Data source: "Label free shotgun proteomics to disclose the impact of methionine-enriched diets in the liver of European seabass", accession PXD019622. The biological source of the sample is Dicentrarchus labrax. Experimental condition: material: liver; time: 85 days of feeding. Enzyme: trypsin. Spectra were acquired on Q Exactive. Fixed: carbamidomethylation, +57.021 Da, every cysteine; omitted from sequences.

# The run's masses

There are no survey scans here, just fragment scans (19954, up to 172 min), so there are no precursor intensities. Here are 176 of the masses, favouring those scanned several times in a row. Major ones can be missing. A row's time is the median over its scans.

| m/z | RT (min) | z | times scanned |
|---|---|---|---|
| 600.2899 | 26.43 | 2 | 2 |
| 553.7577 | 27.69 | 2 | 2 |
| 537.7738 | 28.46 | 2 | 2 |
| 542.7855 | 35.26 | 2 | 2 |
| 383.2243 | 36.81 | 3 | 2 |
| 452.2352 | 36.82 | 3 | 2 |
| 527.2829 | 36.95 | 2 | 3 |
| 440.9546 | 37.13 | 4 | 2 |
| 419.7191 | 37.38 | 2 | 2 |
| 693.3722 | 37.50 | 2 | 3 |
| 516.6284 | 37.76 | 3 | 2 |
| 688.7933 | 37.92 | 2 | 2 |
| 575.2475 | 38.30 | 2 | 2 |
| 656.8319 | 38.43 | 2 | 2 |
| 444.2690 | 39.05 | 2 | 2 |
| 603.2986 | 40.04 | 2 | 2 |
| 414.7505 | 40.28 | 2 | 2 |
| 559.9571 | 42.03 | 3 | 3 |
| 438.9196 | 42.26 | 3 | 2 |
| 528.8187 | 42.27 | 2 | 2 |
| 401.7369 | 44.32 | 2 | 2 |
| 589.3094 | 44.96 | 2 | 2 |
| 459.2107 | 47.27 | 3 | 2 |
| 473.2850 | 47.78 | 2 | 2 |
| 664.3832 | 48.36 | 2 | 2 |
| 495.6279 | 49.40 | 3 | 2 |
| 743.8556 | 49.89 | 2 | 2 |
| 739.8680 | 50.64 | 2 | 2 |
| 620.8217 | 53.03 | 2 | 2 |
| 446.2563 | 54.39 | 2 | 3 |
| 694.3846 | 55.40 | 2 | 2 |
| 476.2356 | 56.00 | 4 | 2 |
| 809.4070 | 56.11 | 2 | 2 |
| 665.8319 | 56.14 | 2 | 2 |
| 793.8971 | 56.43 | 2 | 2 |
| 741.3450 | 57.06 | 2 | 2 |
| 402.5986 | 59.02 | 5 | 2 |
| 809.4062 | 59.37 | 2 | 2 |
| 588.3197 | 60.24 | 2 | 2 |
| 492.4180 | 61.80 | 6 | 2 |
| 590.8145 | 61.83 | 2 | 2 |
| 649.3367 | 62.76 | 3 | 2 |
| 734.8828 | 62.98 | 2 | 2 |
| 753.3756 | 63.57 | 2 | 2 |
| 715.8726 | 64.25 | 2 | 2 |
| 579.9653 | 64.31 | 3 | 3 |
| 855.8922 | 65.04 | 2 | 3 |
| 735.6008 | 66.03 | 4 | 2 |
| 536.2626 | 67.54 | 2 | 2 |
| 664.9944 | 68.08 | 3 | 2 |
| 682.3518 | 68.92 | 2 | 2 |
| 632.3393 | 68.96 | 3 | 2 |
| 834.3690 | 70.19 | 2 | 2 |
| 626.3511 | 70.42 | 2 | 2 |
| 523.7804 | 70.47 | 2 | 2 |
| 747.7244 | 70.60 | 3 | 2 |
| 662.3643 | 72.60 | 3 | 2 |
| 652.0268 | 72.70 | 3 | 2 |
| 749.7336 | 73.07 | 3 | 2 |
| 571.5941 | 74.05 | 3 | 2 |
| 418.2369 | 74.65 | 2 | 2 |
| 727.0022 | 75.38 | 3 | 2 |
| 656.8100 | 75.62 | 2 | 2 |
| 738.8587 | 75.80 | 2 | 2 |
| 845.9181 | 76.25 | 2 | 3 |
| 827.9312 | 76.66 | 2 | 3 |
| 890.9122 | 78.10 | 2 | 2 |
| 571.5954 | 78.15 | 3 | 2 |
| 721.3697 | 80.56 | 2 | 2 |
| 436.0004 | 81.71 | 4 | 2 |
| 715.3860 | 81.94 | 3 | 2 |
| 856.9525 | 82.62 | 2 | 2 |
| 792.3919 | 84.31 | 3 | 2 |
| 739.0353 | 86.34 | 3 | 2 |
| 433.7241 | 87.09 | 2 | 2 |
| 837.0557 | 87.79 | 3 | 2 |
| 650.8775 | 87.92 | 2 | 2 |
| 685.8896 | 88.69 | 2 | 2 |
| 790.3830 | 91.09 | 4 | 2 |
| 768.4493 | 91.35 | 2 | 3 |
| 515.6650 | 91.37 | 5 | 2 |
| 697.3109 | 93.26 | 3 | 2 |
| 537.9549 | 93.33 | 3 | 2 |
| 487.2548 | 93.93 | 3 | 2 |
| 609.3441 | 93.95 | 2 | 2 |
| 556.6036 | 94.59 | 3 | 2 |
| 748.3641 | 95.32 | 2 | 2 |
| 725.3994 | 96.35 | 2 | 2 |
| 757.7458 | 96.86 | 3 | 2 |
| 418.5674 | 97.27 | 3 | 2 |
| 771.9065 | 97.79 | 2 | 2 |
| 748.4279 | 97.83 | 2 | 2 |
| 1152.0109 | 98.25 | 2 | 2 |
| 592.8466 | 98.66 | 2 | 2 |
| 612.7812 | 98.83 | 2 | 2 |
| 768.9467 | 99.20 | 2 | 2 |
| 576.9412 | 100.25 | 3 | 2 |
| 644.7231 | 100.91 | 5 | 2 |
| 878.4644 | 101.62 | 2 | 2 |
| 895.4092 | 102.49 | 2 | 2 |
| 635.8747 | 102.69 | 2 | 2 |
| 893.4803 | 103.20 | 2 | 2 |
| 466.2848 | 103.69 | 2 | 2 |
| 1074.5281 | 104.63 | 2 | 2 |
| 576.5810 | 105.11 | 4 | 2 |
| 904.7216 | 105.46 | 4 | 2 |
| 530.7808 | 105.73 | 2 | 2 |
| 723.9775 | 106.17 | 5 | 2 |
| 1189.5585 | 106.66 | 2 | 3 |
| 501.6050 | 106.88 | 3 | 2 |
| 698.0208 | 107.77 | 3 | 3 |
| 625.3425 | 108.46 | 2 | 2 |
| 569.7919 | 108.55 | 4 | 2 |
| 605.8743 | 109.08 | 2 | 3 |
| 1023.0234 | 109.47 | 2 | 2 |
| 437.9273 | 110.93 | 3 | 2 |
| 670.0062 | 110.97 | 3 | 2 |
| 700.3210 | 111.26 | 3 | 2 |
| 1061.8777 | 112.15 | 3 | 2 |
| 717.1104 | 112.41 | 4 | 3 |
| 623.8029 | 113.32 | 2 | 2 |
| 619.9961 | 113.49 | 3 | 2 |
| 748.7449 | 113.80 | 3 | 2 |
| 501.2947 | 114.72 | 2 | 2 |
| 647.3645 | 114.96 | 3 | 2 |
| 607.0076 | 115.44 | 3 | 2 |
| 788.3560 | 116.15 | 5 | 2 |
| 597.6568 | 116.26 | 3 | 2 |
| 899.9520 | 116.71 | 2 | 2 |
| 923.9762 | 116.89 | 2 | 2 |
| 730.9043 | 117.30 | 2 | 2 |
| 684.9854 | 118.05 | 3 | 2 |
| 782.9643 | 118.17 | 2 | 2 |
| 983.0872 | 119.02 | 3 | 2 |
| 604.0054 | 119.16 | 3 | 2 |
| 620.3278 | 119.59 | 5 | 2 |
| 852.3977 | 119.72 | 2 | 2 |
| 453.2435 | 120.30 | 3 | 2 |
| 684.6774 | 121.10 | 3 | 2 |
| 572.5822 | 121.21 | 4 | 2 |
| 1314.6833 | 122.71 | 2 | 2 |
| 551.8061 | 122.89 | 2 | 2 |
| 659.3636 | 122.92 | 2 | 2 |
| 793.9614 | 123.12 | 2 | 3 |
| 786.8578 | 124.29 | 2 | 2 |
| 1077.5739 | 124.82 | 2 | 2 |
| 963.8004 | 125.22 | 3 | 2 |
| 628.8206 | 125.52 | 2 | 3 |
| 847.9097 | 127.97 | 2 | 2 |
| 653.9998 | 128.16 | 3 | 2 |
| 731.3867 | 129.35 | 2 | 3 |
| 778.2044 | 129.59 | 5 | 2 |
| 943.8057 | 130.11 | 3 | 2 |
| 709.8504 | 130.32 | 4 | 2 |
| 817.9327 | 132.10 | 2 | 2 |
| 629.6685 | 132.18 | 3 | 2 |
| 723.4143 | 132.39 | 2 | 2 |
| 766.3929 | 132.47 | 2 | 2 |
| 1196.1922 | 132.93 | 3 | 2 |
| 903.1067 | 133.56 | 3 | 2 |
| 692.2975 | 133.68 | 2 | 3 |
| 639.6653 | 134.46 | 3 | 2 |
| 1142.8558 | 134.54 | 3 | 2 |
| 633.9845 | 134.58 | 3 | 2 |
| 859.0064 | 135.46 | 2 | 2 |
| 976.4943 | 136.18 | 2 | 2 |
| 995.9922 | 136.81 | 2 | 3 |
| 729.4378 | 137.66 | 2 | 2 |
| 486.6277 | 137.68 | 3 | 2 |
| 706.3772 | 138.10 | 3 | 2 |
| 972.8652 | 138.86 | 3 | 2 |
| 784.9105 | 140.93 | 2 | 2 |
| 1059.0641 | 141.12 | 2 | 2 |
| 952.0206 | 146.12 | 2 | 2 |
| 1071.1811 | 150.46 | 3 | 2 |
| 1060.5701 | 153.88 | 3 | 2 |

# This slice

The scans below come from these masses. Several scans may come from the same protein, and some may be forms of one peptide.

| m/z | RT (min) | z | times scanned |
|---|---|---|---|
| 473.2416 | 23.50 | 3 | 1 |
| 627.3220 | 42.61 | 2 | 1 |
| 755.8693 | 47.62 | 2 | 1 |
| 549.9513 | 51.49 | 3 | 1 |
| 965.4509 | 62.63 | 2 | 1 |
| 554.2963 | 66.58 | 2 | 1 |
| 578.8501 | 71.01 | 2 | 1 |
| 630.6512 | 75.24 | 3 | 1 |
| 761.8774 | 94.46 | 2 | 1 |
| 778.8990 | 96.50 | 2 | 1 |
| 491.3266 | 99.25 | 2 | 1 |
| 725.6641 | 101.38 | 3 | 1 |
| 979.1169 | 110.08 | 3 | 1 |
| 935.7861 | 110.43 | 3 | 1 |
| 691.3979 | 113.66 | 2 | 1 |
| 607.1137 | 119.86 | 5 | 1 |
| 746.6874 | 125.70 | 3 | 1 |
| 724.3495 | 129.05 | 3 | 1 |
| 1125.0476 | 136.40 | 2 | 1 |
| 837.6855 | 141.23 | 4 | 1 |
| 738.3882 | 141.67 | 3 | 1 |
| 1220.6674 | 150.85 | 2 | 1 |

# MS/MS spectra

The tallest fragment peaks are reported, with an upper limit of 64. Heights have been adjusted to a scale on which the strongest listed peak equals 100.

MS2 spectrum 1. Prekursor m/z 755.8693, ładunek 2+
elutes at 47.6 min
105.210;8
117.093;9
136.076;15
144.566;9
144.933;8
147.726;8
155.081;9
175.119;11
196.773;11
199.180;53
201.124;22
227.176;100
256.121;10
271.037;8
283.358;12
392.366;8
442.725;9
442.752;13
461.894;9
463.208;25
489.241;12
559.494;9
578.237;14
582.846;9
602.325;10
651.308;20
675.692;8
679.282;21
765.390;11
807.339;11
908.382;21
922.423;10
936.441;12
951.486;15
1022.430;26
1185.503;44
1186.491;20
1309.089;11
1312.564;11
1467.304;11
Proposed sequence: LLVYNTQTDQCR
Posterior probability: 99%
Other contenders: none in contention
Source protein: PDZ GRASP-type domain-containing protein (LOC127369336, A0A8C4EF19)
What each peak is:
y1	175.119
y3	463.208
y4	578.237
y5	679.282
y6	807.339
y7	908.382
y8	1022.430
y9	1185.503
b2	227.176
a2	199.180
imm(Y)	136.076

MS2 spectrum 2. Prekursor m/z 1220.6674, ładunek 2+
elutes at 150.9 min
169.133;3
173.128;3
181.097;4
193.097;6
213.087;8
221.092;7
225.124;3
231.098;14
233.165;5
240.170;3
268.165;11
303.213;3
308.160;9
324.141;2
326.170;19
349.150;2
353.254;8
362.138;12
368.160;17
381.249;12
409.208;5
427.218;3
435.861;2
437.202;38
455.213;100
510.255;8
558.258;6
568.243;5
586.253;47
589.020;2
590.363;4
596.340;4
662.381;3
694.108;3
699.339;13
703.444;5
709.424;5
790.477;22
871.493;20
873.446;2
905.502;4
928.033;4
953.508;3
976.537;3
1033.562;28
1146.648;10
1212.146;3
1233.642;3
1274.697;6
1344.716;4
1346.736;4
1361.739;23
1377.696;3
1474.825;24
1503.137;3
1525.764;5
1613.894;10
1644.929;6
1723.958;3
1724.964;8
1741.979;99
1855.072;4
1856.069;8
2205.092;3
Proposed sequence: (pyro)-QLTEMLPGILSQLGADSLSSLRK
Posterior probability: 90%
Other contenders: none in contention
Source protein: Transcription factor BTF3 (btf3l4, A0A8P4KBV4)
What each peak is:
y2	303.213
y5	590.363
y6	703.444
y7	790.477
y8	905.502
y9	976.537
y10	1033.562
y11	1146.648
y12	1274.697
y13	1361.739
y14	1474.825
y16	1644.929
y17	1741.979
y17^2	871.493
y18	1855.072
y18^2	928.033
b2	225.124
b3	326.170
b4	455.213
b5	586.253
b6	699.339
y13-NH3	1344.716
y17-H2O	1723.958
y17-NH3	1724.964
b3-H2O	308.160
b4-H2O	437.202
b5-H2O	568.243
a4	427.218
a5	558.258
p-NH3^2	1212.146
int. TE-H2O	213.087
int. TE	231.098
int. LPG	268.165
int. TEM	362.138
int. LPGI	381.249
int. PGILSQ	596.340
y18 13C	1856.069

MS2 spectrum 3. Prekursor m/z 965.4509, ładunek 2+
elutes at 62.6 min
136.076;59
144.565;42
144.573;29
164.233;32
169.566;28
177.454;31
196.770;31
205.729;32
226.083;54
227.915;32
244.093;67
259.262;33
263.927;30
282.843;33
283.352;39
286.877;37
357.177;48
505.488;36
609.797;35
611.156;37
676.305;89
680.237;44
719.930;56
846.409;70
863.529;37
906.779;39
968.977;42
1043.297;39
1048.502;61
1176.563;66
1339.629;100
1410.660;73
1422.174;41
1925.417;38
Proposed sequence: QDIYAYQTTGIGNSNER
Posterior probability: 99%
Other contenders: none in contention
Source protein: Syntaxin binding protein 2 (stxbp2, A0A8C4H195)
What each peak is:
y6	676.305
y8	846.409
y10	1048.502
y11	1176.563
y12	1339.629
y13	1410.660
b2	244.093
b3	357.177
b2-H2O	226.083
imm(Y)	136.076

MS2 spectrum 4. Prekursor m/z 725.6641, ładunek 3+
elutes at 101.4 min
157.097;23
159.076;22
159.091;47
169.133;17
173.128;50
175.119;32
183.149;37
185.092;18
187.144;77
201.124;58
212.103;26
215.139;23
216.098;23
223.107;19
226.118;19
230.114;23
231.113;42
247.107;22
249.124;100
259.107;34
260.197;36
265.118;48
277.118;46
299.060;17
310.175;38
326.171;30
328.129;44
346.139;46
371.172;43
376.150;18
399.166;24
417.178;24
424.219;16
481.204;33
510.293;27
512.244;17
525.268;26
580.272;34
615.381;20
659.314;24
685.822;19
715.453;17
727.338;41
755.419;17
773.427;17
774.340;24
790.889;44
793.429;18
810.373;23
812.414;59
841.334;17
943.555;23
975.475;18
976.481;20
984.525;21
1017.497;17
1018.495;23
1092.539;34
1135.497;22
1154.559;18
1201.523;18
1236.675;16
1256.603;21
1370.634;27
Proposed sequence: DIDHVFTQEDYSSLTNYK
Posterior probability: 90%
Other contenders: none in contention
Source protein: DNA helicase (chd4b, A0A8C4EWP5)
What each peak is:
y2	310.175
y3	424.219
y4	525.268
y7	812.414
y8	975.475
b4	481.204
b5	580.272
b6	727.338
y10-H2O	1201.523
b7-H2O	810.373
a2	201.124
y8 13C	976.481

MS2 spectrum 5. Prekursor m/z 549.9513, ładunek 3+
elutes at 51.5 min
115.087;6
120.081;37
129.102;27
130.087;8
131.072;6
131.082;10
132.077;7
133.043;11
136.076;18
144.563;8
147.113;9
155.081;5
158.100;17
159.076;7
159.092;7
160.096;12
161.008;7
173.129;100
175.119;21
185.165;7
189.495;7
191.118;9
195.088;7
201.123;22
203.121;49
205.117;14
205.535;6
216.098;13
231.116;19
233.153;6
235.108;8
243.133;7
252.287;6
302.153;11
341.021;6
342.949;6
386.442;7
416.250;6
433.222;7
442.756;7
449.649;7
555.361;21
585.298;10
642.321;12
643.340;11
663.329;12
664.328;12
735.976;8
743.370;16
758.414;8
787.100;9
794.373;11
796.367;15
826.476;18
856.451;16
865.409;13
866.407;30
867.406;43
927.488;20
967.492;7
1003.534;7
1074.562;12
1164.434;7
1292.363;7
Proposed sequence: SLSANTFAITGHAETK
Posterior probability: 99%
Other contenders: none in contention
Source protein: Transcription factor BTF3 (btf3l4, A0A8P4KBV4)
What each peak is:
y1	147.113
y5	585.298
y6	642.321
y7	743.370
y8	856.451
y9	927.488
y10	1074.562
b2	201.123
y1-H2O	129.102
y1-NH3	130.087
a2	173.129
imm(F)	120.081

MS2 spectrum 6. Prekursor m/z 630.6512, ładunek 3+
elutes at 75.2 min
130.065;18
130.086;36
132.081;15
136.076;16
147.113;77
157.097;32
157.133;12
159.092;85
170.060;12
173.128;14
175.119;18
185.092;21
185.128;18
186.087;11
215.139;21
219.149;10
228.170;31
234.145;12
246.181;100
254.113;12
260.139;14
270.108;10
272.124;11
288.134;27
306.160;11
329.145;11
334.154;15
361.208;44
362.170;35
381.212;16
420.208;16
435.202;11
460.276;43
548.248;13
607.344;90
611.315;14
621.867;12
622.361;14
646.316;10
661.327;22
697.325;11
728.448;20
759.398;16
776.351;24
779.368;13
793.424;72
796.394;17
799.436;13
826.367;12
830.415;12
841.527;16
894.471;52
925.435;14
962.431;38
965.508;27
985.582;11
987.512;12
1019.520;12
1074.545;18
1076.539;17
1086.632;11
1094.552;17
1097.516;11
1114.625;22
Proposed sequence: VKDGPNGQEATWFVDVK
Posterior probability: 99%
Other contenders: none in contention
Source protein: Sterol carrier protein 2b (scp2b, A0A8C4E3E0)
What each peak is:
y1	147.113
y2	246.181
y3	361.208
y4	460.276
y5	607.344
y6	793.424
y7	894.471
y8	965.508
y9	1094.552
b2	228.170
b6	611.315
b6^2	306.160
b8	796.394
b9	925.435
b11	1097.516
y1-NH3	130.086
y9-H2O	1076.539
b8-NH3	779.368
int. GQ	186.087
int. TW-CO	260.139
int. DGP	270.108
int. TW	288.134
int. QEA	329.145
int. WF	334.154
int. FVD	362.170
int. TWF	435.202
int. WFVD	548.248
imm(W)	159.092

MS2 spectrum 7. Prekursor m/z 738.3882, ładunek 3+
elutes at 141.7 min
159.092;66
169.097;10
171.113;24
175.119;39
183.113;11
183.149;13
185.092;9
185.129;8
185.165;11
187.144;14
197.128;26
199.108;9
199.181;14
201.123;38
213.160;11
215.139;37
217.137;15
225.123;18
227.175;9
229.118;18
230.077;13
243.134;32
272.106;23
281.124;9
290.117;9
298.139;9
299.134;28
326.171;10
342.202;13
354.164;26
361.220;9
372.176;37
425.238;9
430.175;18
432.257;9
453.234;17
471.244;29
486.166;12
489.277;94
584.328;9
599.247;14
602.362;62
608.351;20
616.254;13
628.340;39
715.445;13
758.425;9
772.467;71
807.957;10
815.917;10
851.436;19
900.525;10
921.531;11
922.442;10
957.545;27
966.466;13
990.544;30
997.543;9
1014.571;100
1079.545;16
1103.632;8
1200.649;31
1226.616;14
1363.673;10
Proposed sequence: ELEVLPSNMWGGQGLLGASVR
Posterior probability: 45%
Other contenders: ELEVIPSNMWGGQGLLGASVR, probability 45%
The sequence fits with Ile and with Leu.
Source protein: PDZ GRASP-type domain-containing protein (LOC127369336, A0A8C4EF19)
What each peak is (top candidate):
y1	175.119
y3	361.220
y4	432.257
y5	489.277
y6	602.362
y7	715.445
y8	772.467
y9	900.525
y10	957.545
y11	1014.571
y12	1200.649
b2	243.134
b3	372.176
b4	471.244
b5	584.328
y11-NH3	997.543
b2-H2O	225.123
b3-H2O	354.164
b4-H2O	453.234
a2	215.139
int. GL	171.113
int. PS	185.092
int. VL-CO	185.165
int. LL-CO	199.181
int. EV-CO	201.123
int. VL	213.160
int. LL	227.175
int. EV	229.118
int. PSN-H2O	281.124
int. PSN	299.134
int. LEV	342.202
int. PSNM	430.175
int. PSNMW	616.254
imm(W)	159.092

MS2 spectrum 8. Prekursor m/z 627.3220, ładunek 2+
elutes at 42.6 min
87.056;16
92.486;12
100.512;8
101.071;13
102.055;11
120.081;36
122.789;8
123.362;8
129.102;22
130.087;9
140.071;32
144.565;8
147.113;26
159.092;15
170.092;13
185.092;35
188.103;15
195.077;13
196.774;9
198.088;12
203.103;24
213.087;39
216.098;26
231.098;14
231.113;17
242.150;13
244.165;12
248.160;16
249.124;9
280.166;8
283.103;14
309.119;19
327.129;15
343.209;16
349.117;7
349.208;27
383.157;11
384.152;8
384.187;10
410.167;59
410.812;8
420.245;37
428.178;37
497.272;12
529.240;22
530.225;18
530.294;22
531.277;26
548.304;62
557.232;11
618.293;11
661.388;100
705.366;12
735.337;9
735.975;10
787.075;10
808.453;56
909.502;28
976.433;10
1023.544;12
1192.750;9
Proposed sequence: ETNTFIQATTK
Posterior probability: 99%
Other contenders: none in contention
Source protein: Ribonuclease A-domain domain-containing protein (A0A8C4EP39)
What each peak is:
y1	147.113
y2	248.160
y3	349.208
y4	420.245
y5	548.304
y6	661.388
y7	808.453
y8	909.502
y9	1023.544
b2	231.098
y1-H2O	129.102
y1-NH3	130.087
y5-H2O	530.294
y5-NH3	531.277
b2-H2O	213.087
b3-H2O	327.129
b4-H2O	428.178
a1	102.055
a2	203.103
int. TN-CO	188.103
int. TN-H2O	198.088
int. TN	216.098
int. TF-H2O	231.113
int. IQ	242.150
int. TF	249.124
imm(N)	87.056
imm(Q)	101.071
imm(F)	120.081

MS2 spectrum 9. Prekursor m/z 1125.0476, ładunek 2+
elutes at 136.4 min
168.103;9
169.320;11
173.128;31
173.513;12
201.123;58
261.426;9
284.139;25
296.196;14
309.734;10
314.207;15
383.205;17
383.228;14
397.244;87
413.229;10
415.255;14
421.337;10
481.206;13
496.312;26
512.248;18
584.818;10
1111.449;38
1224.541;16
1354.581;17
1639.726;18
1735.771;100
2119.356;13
Proposed sequence: SILTVPWVELGGECNISCSK
Posterior probability: 90%
Other contenders: none in contention
Source protein: Oxysterol-binding protein (osbpl9, A0A8C4IVV2)
What each peak is:
y4	481.206
y10	1111.449
y11	1224.541
y15	1735.771
b2	201.123
b3	314.207
b4	415.255
b3-H2O	296.196
b4-H2O	397.244
b5-H2O	496.312
a2	173.128
int. PW	284.139
int. VPW	383.205
int. PWVE	512.248

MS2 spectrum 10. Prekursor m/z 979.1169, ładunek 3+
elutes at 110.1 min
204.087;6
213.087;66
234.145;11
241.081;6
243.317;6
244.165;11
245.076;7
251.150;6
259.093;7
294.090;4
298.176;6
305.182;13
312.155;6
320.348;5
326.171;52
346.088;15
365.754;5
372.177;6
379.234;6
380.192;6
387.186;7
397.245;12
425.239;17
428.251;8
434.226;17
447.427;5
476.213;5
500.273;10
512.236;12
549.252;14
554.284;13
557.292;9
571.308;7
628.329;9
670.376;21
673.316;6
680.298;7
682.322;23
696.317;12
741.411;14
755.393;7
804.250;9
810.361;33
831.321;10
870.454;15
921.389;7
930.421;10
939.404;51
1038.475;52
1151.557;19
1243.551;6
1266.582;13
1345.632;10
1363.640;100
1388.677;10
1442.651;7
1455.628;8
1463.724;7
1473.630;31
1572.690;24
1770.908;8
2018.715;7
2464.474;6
Proposed sequence: AVKEEIAEEEDDDVPDLVENFDEASK
Posterior probability: 99%
Other contenders: none in contention
Source protein: a variant or close relative of Transcription factor BTF3 (btf3l4, A0A8P4KBV4)
What each peak is:
y2	234.145
y3	305.182
y4	434.226
y5	549.252
y6	696.317
y7	810.361
y8	939.404
y9	1038.475
y10	1151.557
y11	1266.582
y12	1363.640
y12^2	682.322
b4	428.251
b5	557.292
b6	670.376
b7	741.411
b8	870.454
b13	1473.630
b14	1572.690
y8-H2O	921.389
y12-H2O	1345.632
y12-H2O^2	673.316
b13-H2O	1455.628
int. PD	213.087
int. EE-H2O	241.081
int. ED	245.076
int. EE	259.093
int. DVP	312.155
int. PDL	326.171
int. DDD	346.088
int. EEI	372.177
int. KEE	387.186
int. VPDL	425.239
int. KEEI	500.273
int. PDLVE	554.284

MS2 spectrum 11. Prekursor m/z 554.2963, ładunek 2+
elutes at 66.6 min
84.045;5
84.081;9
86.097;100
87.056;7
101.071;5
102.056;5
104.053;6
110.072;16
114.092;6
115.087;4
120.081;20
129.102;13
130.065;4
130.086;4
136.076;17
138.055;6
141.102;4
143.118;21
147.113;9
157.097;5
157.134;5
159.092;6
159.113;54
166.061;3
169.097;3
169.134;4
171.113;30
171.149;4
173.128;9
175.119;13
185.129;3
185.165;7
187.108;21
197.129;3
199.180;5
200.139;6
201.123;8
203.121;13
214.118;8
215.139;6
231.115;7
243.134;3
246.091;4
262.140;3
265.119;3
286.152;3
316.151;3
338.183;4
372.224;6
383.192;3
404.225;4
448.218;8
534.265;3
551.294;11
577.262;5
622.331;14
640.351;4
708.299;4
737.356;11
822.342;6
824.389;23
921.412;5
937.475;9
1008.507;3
Proposed sequence: VALSDAFTQR
Posterior probability: 90%
Other contenders: none in contention
Source protein: Coiled-coil domain-containing protein 51 (ccdc51, A0A8C4EMQ8)
What each peak is:
y1	175.119
y3	404.225
y4	551.294
y5	622.331
y6	737.356
y7	824.389
y8	937.475
y9	1008.507
b2	171.113
y2-NH3	286.152
y4-NH3	534.265
a2	143.118
int. AL-CO	157.134
int. LS-CO	173.128
int. AL	185.129
int. LS	201.123
int. LSD	316.151
imm(Q-NH3)	84.045
imm(L/I)	86.097
imm(Q)	101.071
imm(F)	120.081
Another precursor seems to contribute: SVVNMEWDK (2+), giving y1 147.113, b2 187.108, y2 262.140, y3 448.218, y4 577.262, y5 708.299, y6 822.342, y7 921.412

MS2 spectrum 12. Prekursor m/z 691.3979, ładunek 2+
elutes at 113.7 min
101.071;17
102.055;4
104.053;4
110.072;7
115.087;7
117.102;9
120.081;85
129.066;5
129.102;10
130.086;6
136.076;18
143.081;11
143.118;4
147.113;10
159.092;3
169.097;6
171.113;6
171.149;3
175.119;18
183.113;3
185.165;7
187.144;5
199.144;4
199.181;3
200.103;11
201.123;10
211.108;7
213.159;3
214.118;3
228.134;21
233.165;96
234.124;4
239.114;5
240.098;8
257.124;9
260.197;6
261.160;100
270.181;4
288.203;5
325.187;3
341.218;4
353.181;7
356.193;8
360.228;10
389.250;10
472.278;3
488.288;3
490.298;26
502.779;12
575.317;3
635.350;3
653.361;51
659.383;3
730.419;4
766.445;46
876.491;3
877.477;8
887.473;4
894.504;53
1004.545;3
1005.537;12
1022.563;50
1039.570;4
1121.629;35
Proposed sequence: FLVQQLYTTLR
Posterior probability: 99%
Other contenders: none in contention
Source protein: Calcium uniporter protein (mcu, A0A8C4E4K3)
What each peak is:
y1	175.119
y2	288.203
y3	389.250
y4	490.298
y5	653.361
y6	766.445
y7	894.504
y8	1022.563
y9	1121.629
b2	261.160
b3	360.228
b4	488.288
y5-H2O	635.350
y7-H2O	876.491
y7-NH3	877.477
y8-H2O	1004.545
y8-NH3	1005.537
y8-H2O^2	502.779
a2	233.165
int. LV-CO	185.165
int. LV	213.159
int. VQ	228.134
int. QQ	257.124
int. LVQ	341.218
int. VQQ	356.193
imm(Q)	101.071
imm(F)	120.081
imm(Y)	136.076

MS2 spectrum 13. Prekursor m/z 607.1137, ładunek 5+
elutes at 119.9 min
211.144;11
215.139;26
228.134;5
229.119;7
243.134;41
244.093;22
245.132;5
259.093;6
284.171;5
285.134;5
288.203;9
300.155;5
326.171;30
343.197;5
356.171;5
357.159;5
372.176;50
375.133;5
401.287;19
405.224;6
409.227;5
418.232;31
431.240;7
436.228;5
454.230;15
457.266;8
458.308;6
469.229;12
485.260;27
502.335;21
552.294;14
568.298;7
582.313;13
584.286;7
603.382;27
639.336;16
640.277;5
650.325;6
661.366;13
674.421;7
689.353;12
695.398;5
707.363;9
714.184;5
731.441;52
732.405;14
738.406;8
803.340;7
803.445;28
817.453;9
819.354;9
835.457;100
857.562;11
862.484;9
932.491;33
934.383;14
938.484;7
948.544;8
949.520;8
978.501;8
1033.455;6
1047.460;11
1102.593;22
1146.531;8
Proposed sequence: IEEIPLDQVDLDKDSEMLIPVAHFHK
Posterior probability: 99%
Other contenders: none in contention
Source protein: Ubiquitin carboxyl-terminal hydrolase 7 (usp7, A0A8C4DH30)
What each peak is:
y2	284.171
y3	431.240
y4	568.298
y5	639.336
y6	738.406
y7	835.457
y7^2	418.232
y8	948.544
b2	243.134
b3	372.176
b4	485.260
b5	582.313
b6	695.398
b8	938.484
a2	215.139
a4	457.266
int. PLD	326.171
int. AHF	356.171
int. PVAH	405.224
int. PLDQ	454.230
int. EEIP	469.229
int. PVAHF	552.294
int. PVAHFH	689.353

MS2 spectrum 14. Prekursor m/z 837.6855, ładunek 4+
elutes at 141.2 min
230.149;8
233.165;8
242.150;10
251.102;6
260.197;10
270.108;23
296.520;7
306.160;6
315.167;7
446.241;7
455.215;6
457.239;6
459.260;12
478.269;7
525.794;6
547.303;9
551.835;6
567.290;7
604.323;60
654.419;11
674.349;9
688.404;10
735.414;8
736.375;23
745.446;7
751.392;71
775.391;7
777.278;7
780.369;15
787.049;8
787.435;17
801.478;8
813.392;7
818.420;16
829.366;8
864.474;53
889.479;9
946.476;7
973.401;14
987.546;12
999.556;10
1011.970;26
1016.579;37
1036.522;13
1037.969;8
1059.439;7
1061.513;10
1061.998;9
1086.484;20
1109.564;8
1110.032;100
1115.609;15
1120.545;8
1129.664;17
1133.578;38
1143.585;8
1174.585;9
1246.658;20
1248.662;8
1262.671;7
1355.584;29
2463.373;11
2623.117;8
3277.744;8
Proposed sequence: LTKPTLFTNLPVTCEDRDLPGDLFGQLMR
Posterior probability: 99%
Other contenders: none in contention
Source protein: Trafficking protein particle complex subunit 13 (trappc13, A0A8P4GPU5)
What each peak is:
y2	306.160
y4	547.303
y5	604.323
y6	751.392
y7	864.474
y9	1036.522
y10	1133.578
y10^2	567.290
y11	1246.658
y17^2	1011.970
y18^2	1061.513
y19^2	1110.032
b6	654.419
b7	801.478
b9	1016.579
b10	1129.664
b9-NH3	999.556
int. TK	230.149
int. QL	242.150
int. PGD	270.108
int. LFGQ	446.241
int. PTLF	459.260
int. PTLFTN	674.349

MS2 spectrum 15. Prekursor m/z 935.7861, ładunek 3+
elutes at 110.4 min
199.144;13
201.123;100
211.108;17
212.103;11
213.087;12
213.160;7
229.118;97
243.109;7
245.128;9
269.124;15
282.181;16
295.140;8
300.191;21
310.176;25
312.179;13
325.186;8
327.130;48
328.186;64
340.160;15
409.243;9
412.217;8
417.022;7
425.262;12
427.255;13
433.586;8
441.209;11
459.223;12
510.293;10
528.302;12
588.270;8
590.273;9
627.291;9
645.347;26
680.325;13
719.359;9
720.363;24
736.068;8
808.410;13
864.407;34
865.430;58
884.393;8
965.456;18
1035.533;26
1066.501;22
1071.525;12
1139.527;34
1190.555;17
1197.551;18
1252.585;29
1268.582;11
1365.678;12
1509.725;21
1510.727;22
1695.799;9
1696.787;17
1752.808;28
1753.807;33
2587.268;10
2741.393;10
Proposed sequence: EVVVTPNGAWGGEGSLGCGIGYGYLHR
Posterior probability: 99%
Other contenders: none in contention
Source protein: PDZ GRASP-type domain-containing protein (LOC127369336, A0A8C4EF19)
What each peak is:
y2	312.179
y3	425.262
y5	645.347
y6	808.410
y7	865.430
y9	1035.533
y11	1252.585
y12	1365.678
y14	1509.725
y16	1695.799
y17	1752.808
y22^2	1139.527
b2	229.118
b3	328.186
b4	427.255
b5	528.302
b2-H2O	211.108
b3-H2O	310.176
b4-H2O	409.243
b5-H2O	510.293
a2	201.123
a3	300.191
int. VV	199.144
int. PN	212.103
int. NGA	243.109
int. PNG	269.124
int. PNGA	340.160
int. VTPN	412.217
y14 13C	1510.727
y17 13C	1753.807

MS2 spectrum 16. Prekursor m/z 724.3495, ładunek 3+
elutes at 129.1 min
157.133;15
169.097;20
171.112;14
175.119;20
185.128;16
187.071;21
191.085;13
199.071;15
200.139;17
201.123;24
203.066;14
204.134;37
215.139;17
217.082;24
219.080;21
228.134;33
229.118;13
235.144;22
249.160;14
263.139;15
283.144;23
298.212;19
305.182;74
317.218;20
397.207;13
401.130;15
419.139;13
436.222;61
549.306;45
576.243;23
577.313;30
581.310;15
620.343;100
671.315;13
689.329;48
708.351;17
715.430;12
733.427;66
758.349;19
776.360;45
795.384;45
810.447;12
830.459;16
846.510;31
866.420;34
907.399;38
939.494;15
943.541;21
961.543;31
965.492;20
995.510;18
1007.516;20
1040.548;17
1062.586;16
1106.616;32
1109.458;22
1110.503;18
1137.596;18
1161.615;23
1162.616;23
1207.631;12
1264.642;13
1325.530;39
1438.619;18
Proposed sequence: KADCTISMSDTDLLALMTGK
Posterior probability: 99%
Other contenders: none in contention
Source protein: Sterol carrier protein 2b (scp2b, A0A8C4E3E0)
What each peak is:
y2	204.134
y3	305.182
y4	436.222
y5	549.306
y6	620.343
y7	733.427
y8	846.510
y9	961.543
y10	1062.586
y12	1264.642
b2	200.139
b5	576.243
b6	689.329
b7	776.360
b8	907.399
b10	1109.458
b12	1325.530
b13	1438.619
b6-H2O	671.315
b7-H2O	758.349
int. LA-CO	157.133
int. LA	185.128
int. AD	187.071
int. SM-CO	191.085
int. DT-H2O	199.071
int. IS	201.123
int. SD	203.066
int. TI	215.139
int. DT	217.082
int. SM	219.080
int. DL	229.118
int. LLA	298.212
int. SDTD	419.139

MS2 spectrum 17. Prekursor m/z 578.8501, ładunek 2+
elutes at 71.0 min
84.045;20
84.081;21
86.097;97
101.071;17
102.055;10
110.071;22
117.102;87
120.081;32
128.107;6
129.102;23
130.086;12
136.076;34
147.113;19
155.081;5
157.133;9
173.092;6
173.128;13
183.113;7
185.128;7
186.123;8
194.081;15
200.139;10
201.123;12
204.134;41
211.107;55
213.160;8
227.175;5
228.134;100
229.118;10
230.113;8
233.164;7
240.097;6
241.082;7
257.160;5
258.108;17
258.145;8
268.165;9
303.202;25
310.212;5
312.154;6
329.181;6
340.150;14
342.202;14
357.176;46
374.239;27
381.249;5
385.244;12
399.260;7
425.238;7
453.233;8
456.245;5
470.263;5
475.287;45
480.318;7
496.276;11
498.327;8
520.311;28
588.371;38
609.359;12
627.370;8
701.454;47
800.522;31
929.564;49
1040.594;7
Proposed sequence: VQEVLLTAVGK
Posterior probability: 99%
Other contenders: none in contention
Source protein: Hypoxia up-regulated protein 1 (hyou1, A0A8C4DSY5)
What each peak is:
y1	147.113
y2	204.134
y3	303.202
y4	374.239
y5	475.287
y6	588.371
y7	701.454
y8	800.522
y9	929.564
b2	228.134
b3	357.176
b4	456.245
y1-H2O	129.102
y1-NH3	130.086
y2-H2O	186.123
y10-NH3	1040.594
y10-H2O^2	520.311
b2-NH3	211.107
b3-NH3	340.150
a2	200.139
a3	329.181
int. TA-H2O	155.081
int. TA	173.092
int. EV-CO	201.123
int. VL	213.160
int. LL	227.175
int. EV	229.118
int. QE-CO	230.113
int. QE-H2O	240.097
int. QE	258.108
int. EVL	342.202
int. LTAV	385.244
int. LLTA	399.260
int. QEVL	470.263
imm(E-H2O)	84.045
imm(K-NH3)	84.081
imm(L/I)	86.097
imm(Q)	101.071
imm(E)	102.055

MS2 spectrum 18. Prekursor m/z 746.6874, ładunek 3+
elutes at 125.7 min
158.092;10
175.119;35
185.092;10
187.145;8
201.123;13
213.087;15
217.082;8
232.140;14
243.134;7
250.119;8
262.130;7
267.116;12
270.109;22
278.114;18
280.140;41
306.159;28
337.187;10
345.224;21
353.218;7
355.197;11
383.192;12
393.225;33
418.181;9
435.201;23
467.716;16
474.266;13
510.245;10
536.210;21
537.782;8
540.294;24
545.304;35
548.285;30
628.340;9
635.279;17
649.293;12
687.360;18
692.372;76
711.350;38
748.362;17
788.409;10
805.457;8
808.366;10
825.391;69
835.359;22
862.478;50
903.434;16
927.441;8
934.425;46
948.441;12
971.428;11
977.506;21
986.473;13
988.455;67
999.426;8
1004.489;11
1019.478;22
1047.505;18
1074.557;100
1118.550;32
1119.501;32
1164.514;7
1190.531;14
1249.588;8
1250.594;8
Proposed sequence: AAHIFFTDTCPDGLFAEIGR
Posterior probability: 90%
Other contenders: none in contention
Source protein: Syntaxin binding protein 2 (stxbp2, A0A8C4H195)
What each peak is:
y1	175.119
y2	232.140
y3	345.224
y4	474.266
y5	545.304
y6	692.372
y7	805.457
y8	862.478
y9	977.506
y10	1074.557
y10^2	537.782
b3	280.140
b4	393.225
b5	540.294
b6	687.360
b7	788.409
b8	903.434
b9	1004.489
b10	1164.514
y1-NH3	158.092
b3-H2O	262.130
b9-H2O	986.473
int. PD-CO	185.092
int. PD	213.087
int. TD	217.082
int. EI	243.134
int. PDG	270.109
int. PDGL	383.192

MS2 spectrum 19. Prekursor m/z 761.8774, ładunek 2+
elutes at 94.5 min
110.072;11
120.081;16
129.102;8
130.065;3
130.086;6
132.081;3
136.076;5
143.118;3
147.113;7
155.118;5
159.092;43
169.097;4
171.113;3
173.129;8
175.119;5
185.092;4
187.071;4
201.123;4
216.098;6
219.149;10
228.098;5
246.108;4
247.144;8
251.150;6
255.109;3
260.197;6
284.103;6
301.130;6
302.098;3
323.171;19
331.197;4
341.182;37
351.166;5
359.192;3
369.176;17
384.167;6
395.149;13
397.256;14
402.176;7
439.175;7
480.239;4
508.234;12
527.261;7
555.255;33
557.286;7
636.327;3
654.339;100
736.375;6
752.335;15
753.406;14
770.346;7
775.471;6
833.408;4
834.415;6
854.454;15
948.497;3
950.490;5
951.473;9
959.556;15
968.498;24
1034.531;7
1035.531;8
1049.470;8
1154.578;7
Proposed sequence: (pyro)-QGSIWNTVPCHLK
Posterior probability: 99%
Other contenders: none in contention
Source protein: L-type lectin-like domain-containing protein (lman2, A0A8P4GA98)
What each peak is:
y1	147.113
y2	260.197
y3	397.256
y4	557.286
y5	654.339
y6	753.406
y7	854.454
y8	968.498
y9	1154.578
b4	369.176
b5	555.255
b7	770.346
y1-H2O	129.102
y1-NH3	130.086
y6-NH3	736.375
y8-H2O	950.490
y8-NH3	951.473
b4-H2O	351.166
b7-H2O	752.335
a3	228.098
a4	341.182
a5	527.261
int. SI-CO	173.129
int. SI	201.123
int. NT	216.098
int. HL	251.150
int. WN	301.130
int. WNT-H2O	384.167
int. PCH	395.149
int. WNT	402.176
int. PCHL	508.234
imm(H)	110.072
imm(W)	159.092

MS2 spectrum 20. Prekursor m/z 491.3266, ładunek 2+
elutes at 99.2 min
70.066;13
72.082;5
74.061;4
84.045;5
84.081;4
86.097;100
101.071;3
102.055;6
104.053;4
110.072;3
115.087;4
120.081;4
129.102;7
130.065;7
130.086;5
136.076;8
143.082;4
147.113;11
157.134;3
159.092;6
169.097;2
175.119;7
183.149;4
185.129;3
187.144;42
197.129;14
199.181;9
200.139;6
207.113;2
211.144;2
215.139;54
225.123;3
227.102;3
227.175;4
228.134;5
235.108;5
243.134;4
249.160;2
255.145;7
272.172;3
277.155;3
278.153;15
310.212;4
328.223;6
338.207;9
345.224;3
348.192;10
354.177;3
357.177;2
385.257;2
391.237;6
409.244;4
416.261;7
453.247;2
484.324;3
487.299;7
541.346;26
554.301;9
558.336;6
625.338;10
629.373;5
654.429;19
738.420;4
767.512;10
Proposed sequence: TLILGVLPR
Posterior probability: 99%
Other contenders: none in contention
Source protein: Platelet-activating factor acetylhydrolase IB subunit alpha1 (pafah1b3, A0A8P4K599)
What each peak is:
y1	175.119
y2	272.172
y3	385.257
y4	484.324
y5	541.346
y6	654.429
y7	767.512
b2	215.139
b3	328.223
y2-NH3	255.145
b2-H2O	197.129
b3-H2O	310.212
a1	74.061
a2	187.144
int. LP-CO	183.149
int. LI-CO	199.181
int. LP	211.144
int. LI	227.175
imm(P)	70.066
imm(V)	72.082
imm(L/I)	86.097
Another precursor seems to contribute: NLEPEWAAAAAAVR (3+), giving b2 228.134, y3 345.224, b3 357.177, y4 416.261, y5 487.299, y6 558.336, y7 629.373

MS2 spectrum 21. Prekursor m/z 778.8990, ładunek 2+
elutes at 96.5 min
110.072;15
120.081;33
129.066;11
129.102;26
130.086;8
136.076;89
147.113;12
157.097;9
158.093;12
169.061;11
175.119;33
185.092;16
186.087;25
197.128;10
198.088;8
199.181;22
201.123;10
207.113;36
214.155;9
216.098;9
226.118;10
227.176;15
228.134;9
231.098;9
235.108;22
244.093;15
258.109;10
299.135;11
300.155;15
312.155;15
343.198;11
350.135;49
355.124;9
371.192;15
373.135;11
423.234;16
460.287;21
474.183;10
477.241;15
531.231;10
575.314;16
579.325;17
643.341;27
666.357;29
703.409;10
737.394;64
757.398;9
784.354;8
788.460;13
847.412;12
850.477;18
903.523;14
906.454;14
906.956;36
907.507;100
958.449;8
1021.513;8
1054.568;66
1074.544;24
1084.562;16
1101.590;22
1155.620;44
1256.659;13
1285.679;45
Proposed sequence: unassigned

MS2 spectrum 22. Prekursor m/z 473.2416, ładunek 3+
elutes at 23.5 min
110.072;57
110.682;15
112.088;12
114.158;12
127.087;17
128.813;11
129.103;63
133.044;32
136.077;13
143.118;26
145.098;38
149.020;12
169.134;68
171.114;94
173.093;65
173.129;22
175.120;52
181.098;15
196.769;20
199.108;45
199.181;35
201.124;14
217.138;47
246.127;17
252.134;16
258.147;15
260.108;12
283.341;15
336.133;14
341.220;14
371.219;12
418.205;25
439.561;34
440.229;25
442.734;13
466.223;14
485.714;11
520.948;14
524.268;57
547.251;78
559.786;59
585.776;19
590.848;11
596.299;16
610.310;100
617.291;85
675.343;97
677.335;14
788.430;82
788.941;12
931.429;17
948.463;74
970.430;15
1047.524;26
Proposed sequence: TPTAVCLKENER
Posterior probability: 99%
Other contenders: none in contention
Source protein: Hypoxia up-regulated protein 1 (hyou1, A0A8C4DSY5)
What each peak is:
y1	175.120
y3	418.205
y4	547.251
y5	675.343
y6	788.430
y7	948.463
y8	1047.524
y8^2	524.268
y9^2	559.786
y10^2	610.310
y11^3	439.561
b2	199.108
y7-NH3	931.429
y7-NH3^2	466.223
b2-H2O	181.098
a2	171.114
int. TA-CO	145.098
int. TA	173.093
int. KE	258.147
int. VC	260.108
imm(R-NH3)	112.088
imm(C(cam))	133.044

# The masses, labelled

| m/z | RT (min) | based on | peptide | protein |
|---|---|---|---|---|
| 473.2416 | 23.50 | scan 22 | TPTAVCLKENER | hyou1 |
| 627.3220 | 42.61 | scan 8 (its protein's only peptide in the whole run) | ETNTFIQATTK | Ribonuclease A-domain domain-containing protein (A0A8C4EP39) (rests on one peptide) |
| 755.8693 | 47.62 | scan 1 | LLVYNTQTDQCR | PDZ GRASP-type domain-containing protein (A0A8C4EF19) |
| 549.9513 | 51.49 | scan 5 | SLSANTFAITGHAETK | btf3l4 |
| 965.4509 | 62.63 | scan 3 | QDIYAYQTTGIGNSNER | stxbp2 |
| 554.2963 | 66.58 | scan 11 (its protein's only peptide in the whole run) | VALSDAFTQR | ccdc51 (rests on one peptide) |
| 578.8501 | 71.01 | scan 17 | VQEVLLTAVGK | hyou1 |
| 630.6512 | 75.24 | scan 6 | VKDGPNGQEATWFVDVK | scp2b |
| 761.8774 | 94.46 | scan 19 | (pyro)-QGSIWNTVPCHLK | lman2 |
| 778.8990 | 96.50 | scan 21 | not assigned | - |
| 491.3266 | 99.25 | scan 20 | TLILGVLPR | pafah1b3 |
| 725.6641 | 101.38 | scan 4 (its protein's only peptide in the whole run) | DIDHVFTQEDYSSLTNYK | chd4b (rests on one peptide) |
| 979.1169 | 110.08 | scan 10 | AVKEEIAEEEDDDVPDLVENFDEASK | a variant or close relative of btf3l4 |
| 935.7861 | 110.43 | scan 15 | EVVVTPNGAWGGEGSLGCGIGYGYLHR | PDZ GRASP-type domain-containing protein (A0A8C4EF19) |
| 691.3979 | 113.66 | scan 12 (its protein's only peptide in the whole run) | FLVQQLYTTLR | mcu (rests on one peptide) |
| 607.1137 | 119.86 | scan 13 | IEEIPLDQVDLDKDSEMLIPVAHFHK | usp7 |
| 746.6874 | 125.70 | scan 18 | AAHIFFTDTCPDGLFAEIGR | stxbp2 |
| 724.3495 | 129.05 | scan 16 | KADCTISMSDTDLLALMTGK | scp2b |
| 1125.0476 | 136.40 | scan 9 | SILTVPWVELGGECNISCSK | osbpl9 |
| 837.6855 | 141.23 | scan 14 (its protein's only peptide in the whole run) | LTKPTLFTNLPVTCEDRDLPGDLFGQLMR | trappc13 (rests on one peptide) |
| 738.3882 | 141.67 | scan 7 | ELEVLPSNMWGGQGLLGASVR (I or L uncertain) | PDZ GRASP-type domain-containing protein (A0A8C4EF19) |
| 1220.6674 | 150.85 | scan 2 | (pyro)-QLTEMLPGILSQLGADSLSSLRK | btf3l4 |

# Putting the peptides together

- Scans 1, 7 and 15: 3 peptides of PDZ GRASP-type domain-containing protein (LOC127369336, A0A8C4EF19). These scans cover residues 82-102 and 164-202 of its 405 residues.
- Scans 2, 5 and 10: 3 peptides of Transcription factor BTF3 (btf3l4, A0A8P4KBV4) or of its close relatives.
- Scans 3 and 18: 2 peptides of Syntaxin binding protein 2 (stxbp2, A0A8C4H195). These scans cover residues 115-134 and 275-291 of its 609 residues.
- Scans 6 and 16: 2 peptides of Sterol carrier protein 2b (scp2b, A0A8C4E3E0). These scans cover residues 100-116 and 129-148 of its 184 residues.
- Scans 17 and 22: 2 peptides of Hypoxia up-regulated protein 1 (hyou1, A0A8C4DSY5). These scans cover residues 61-72 and 383-393 of its 986 residues.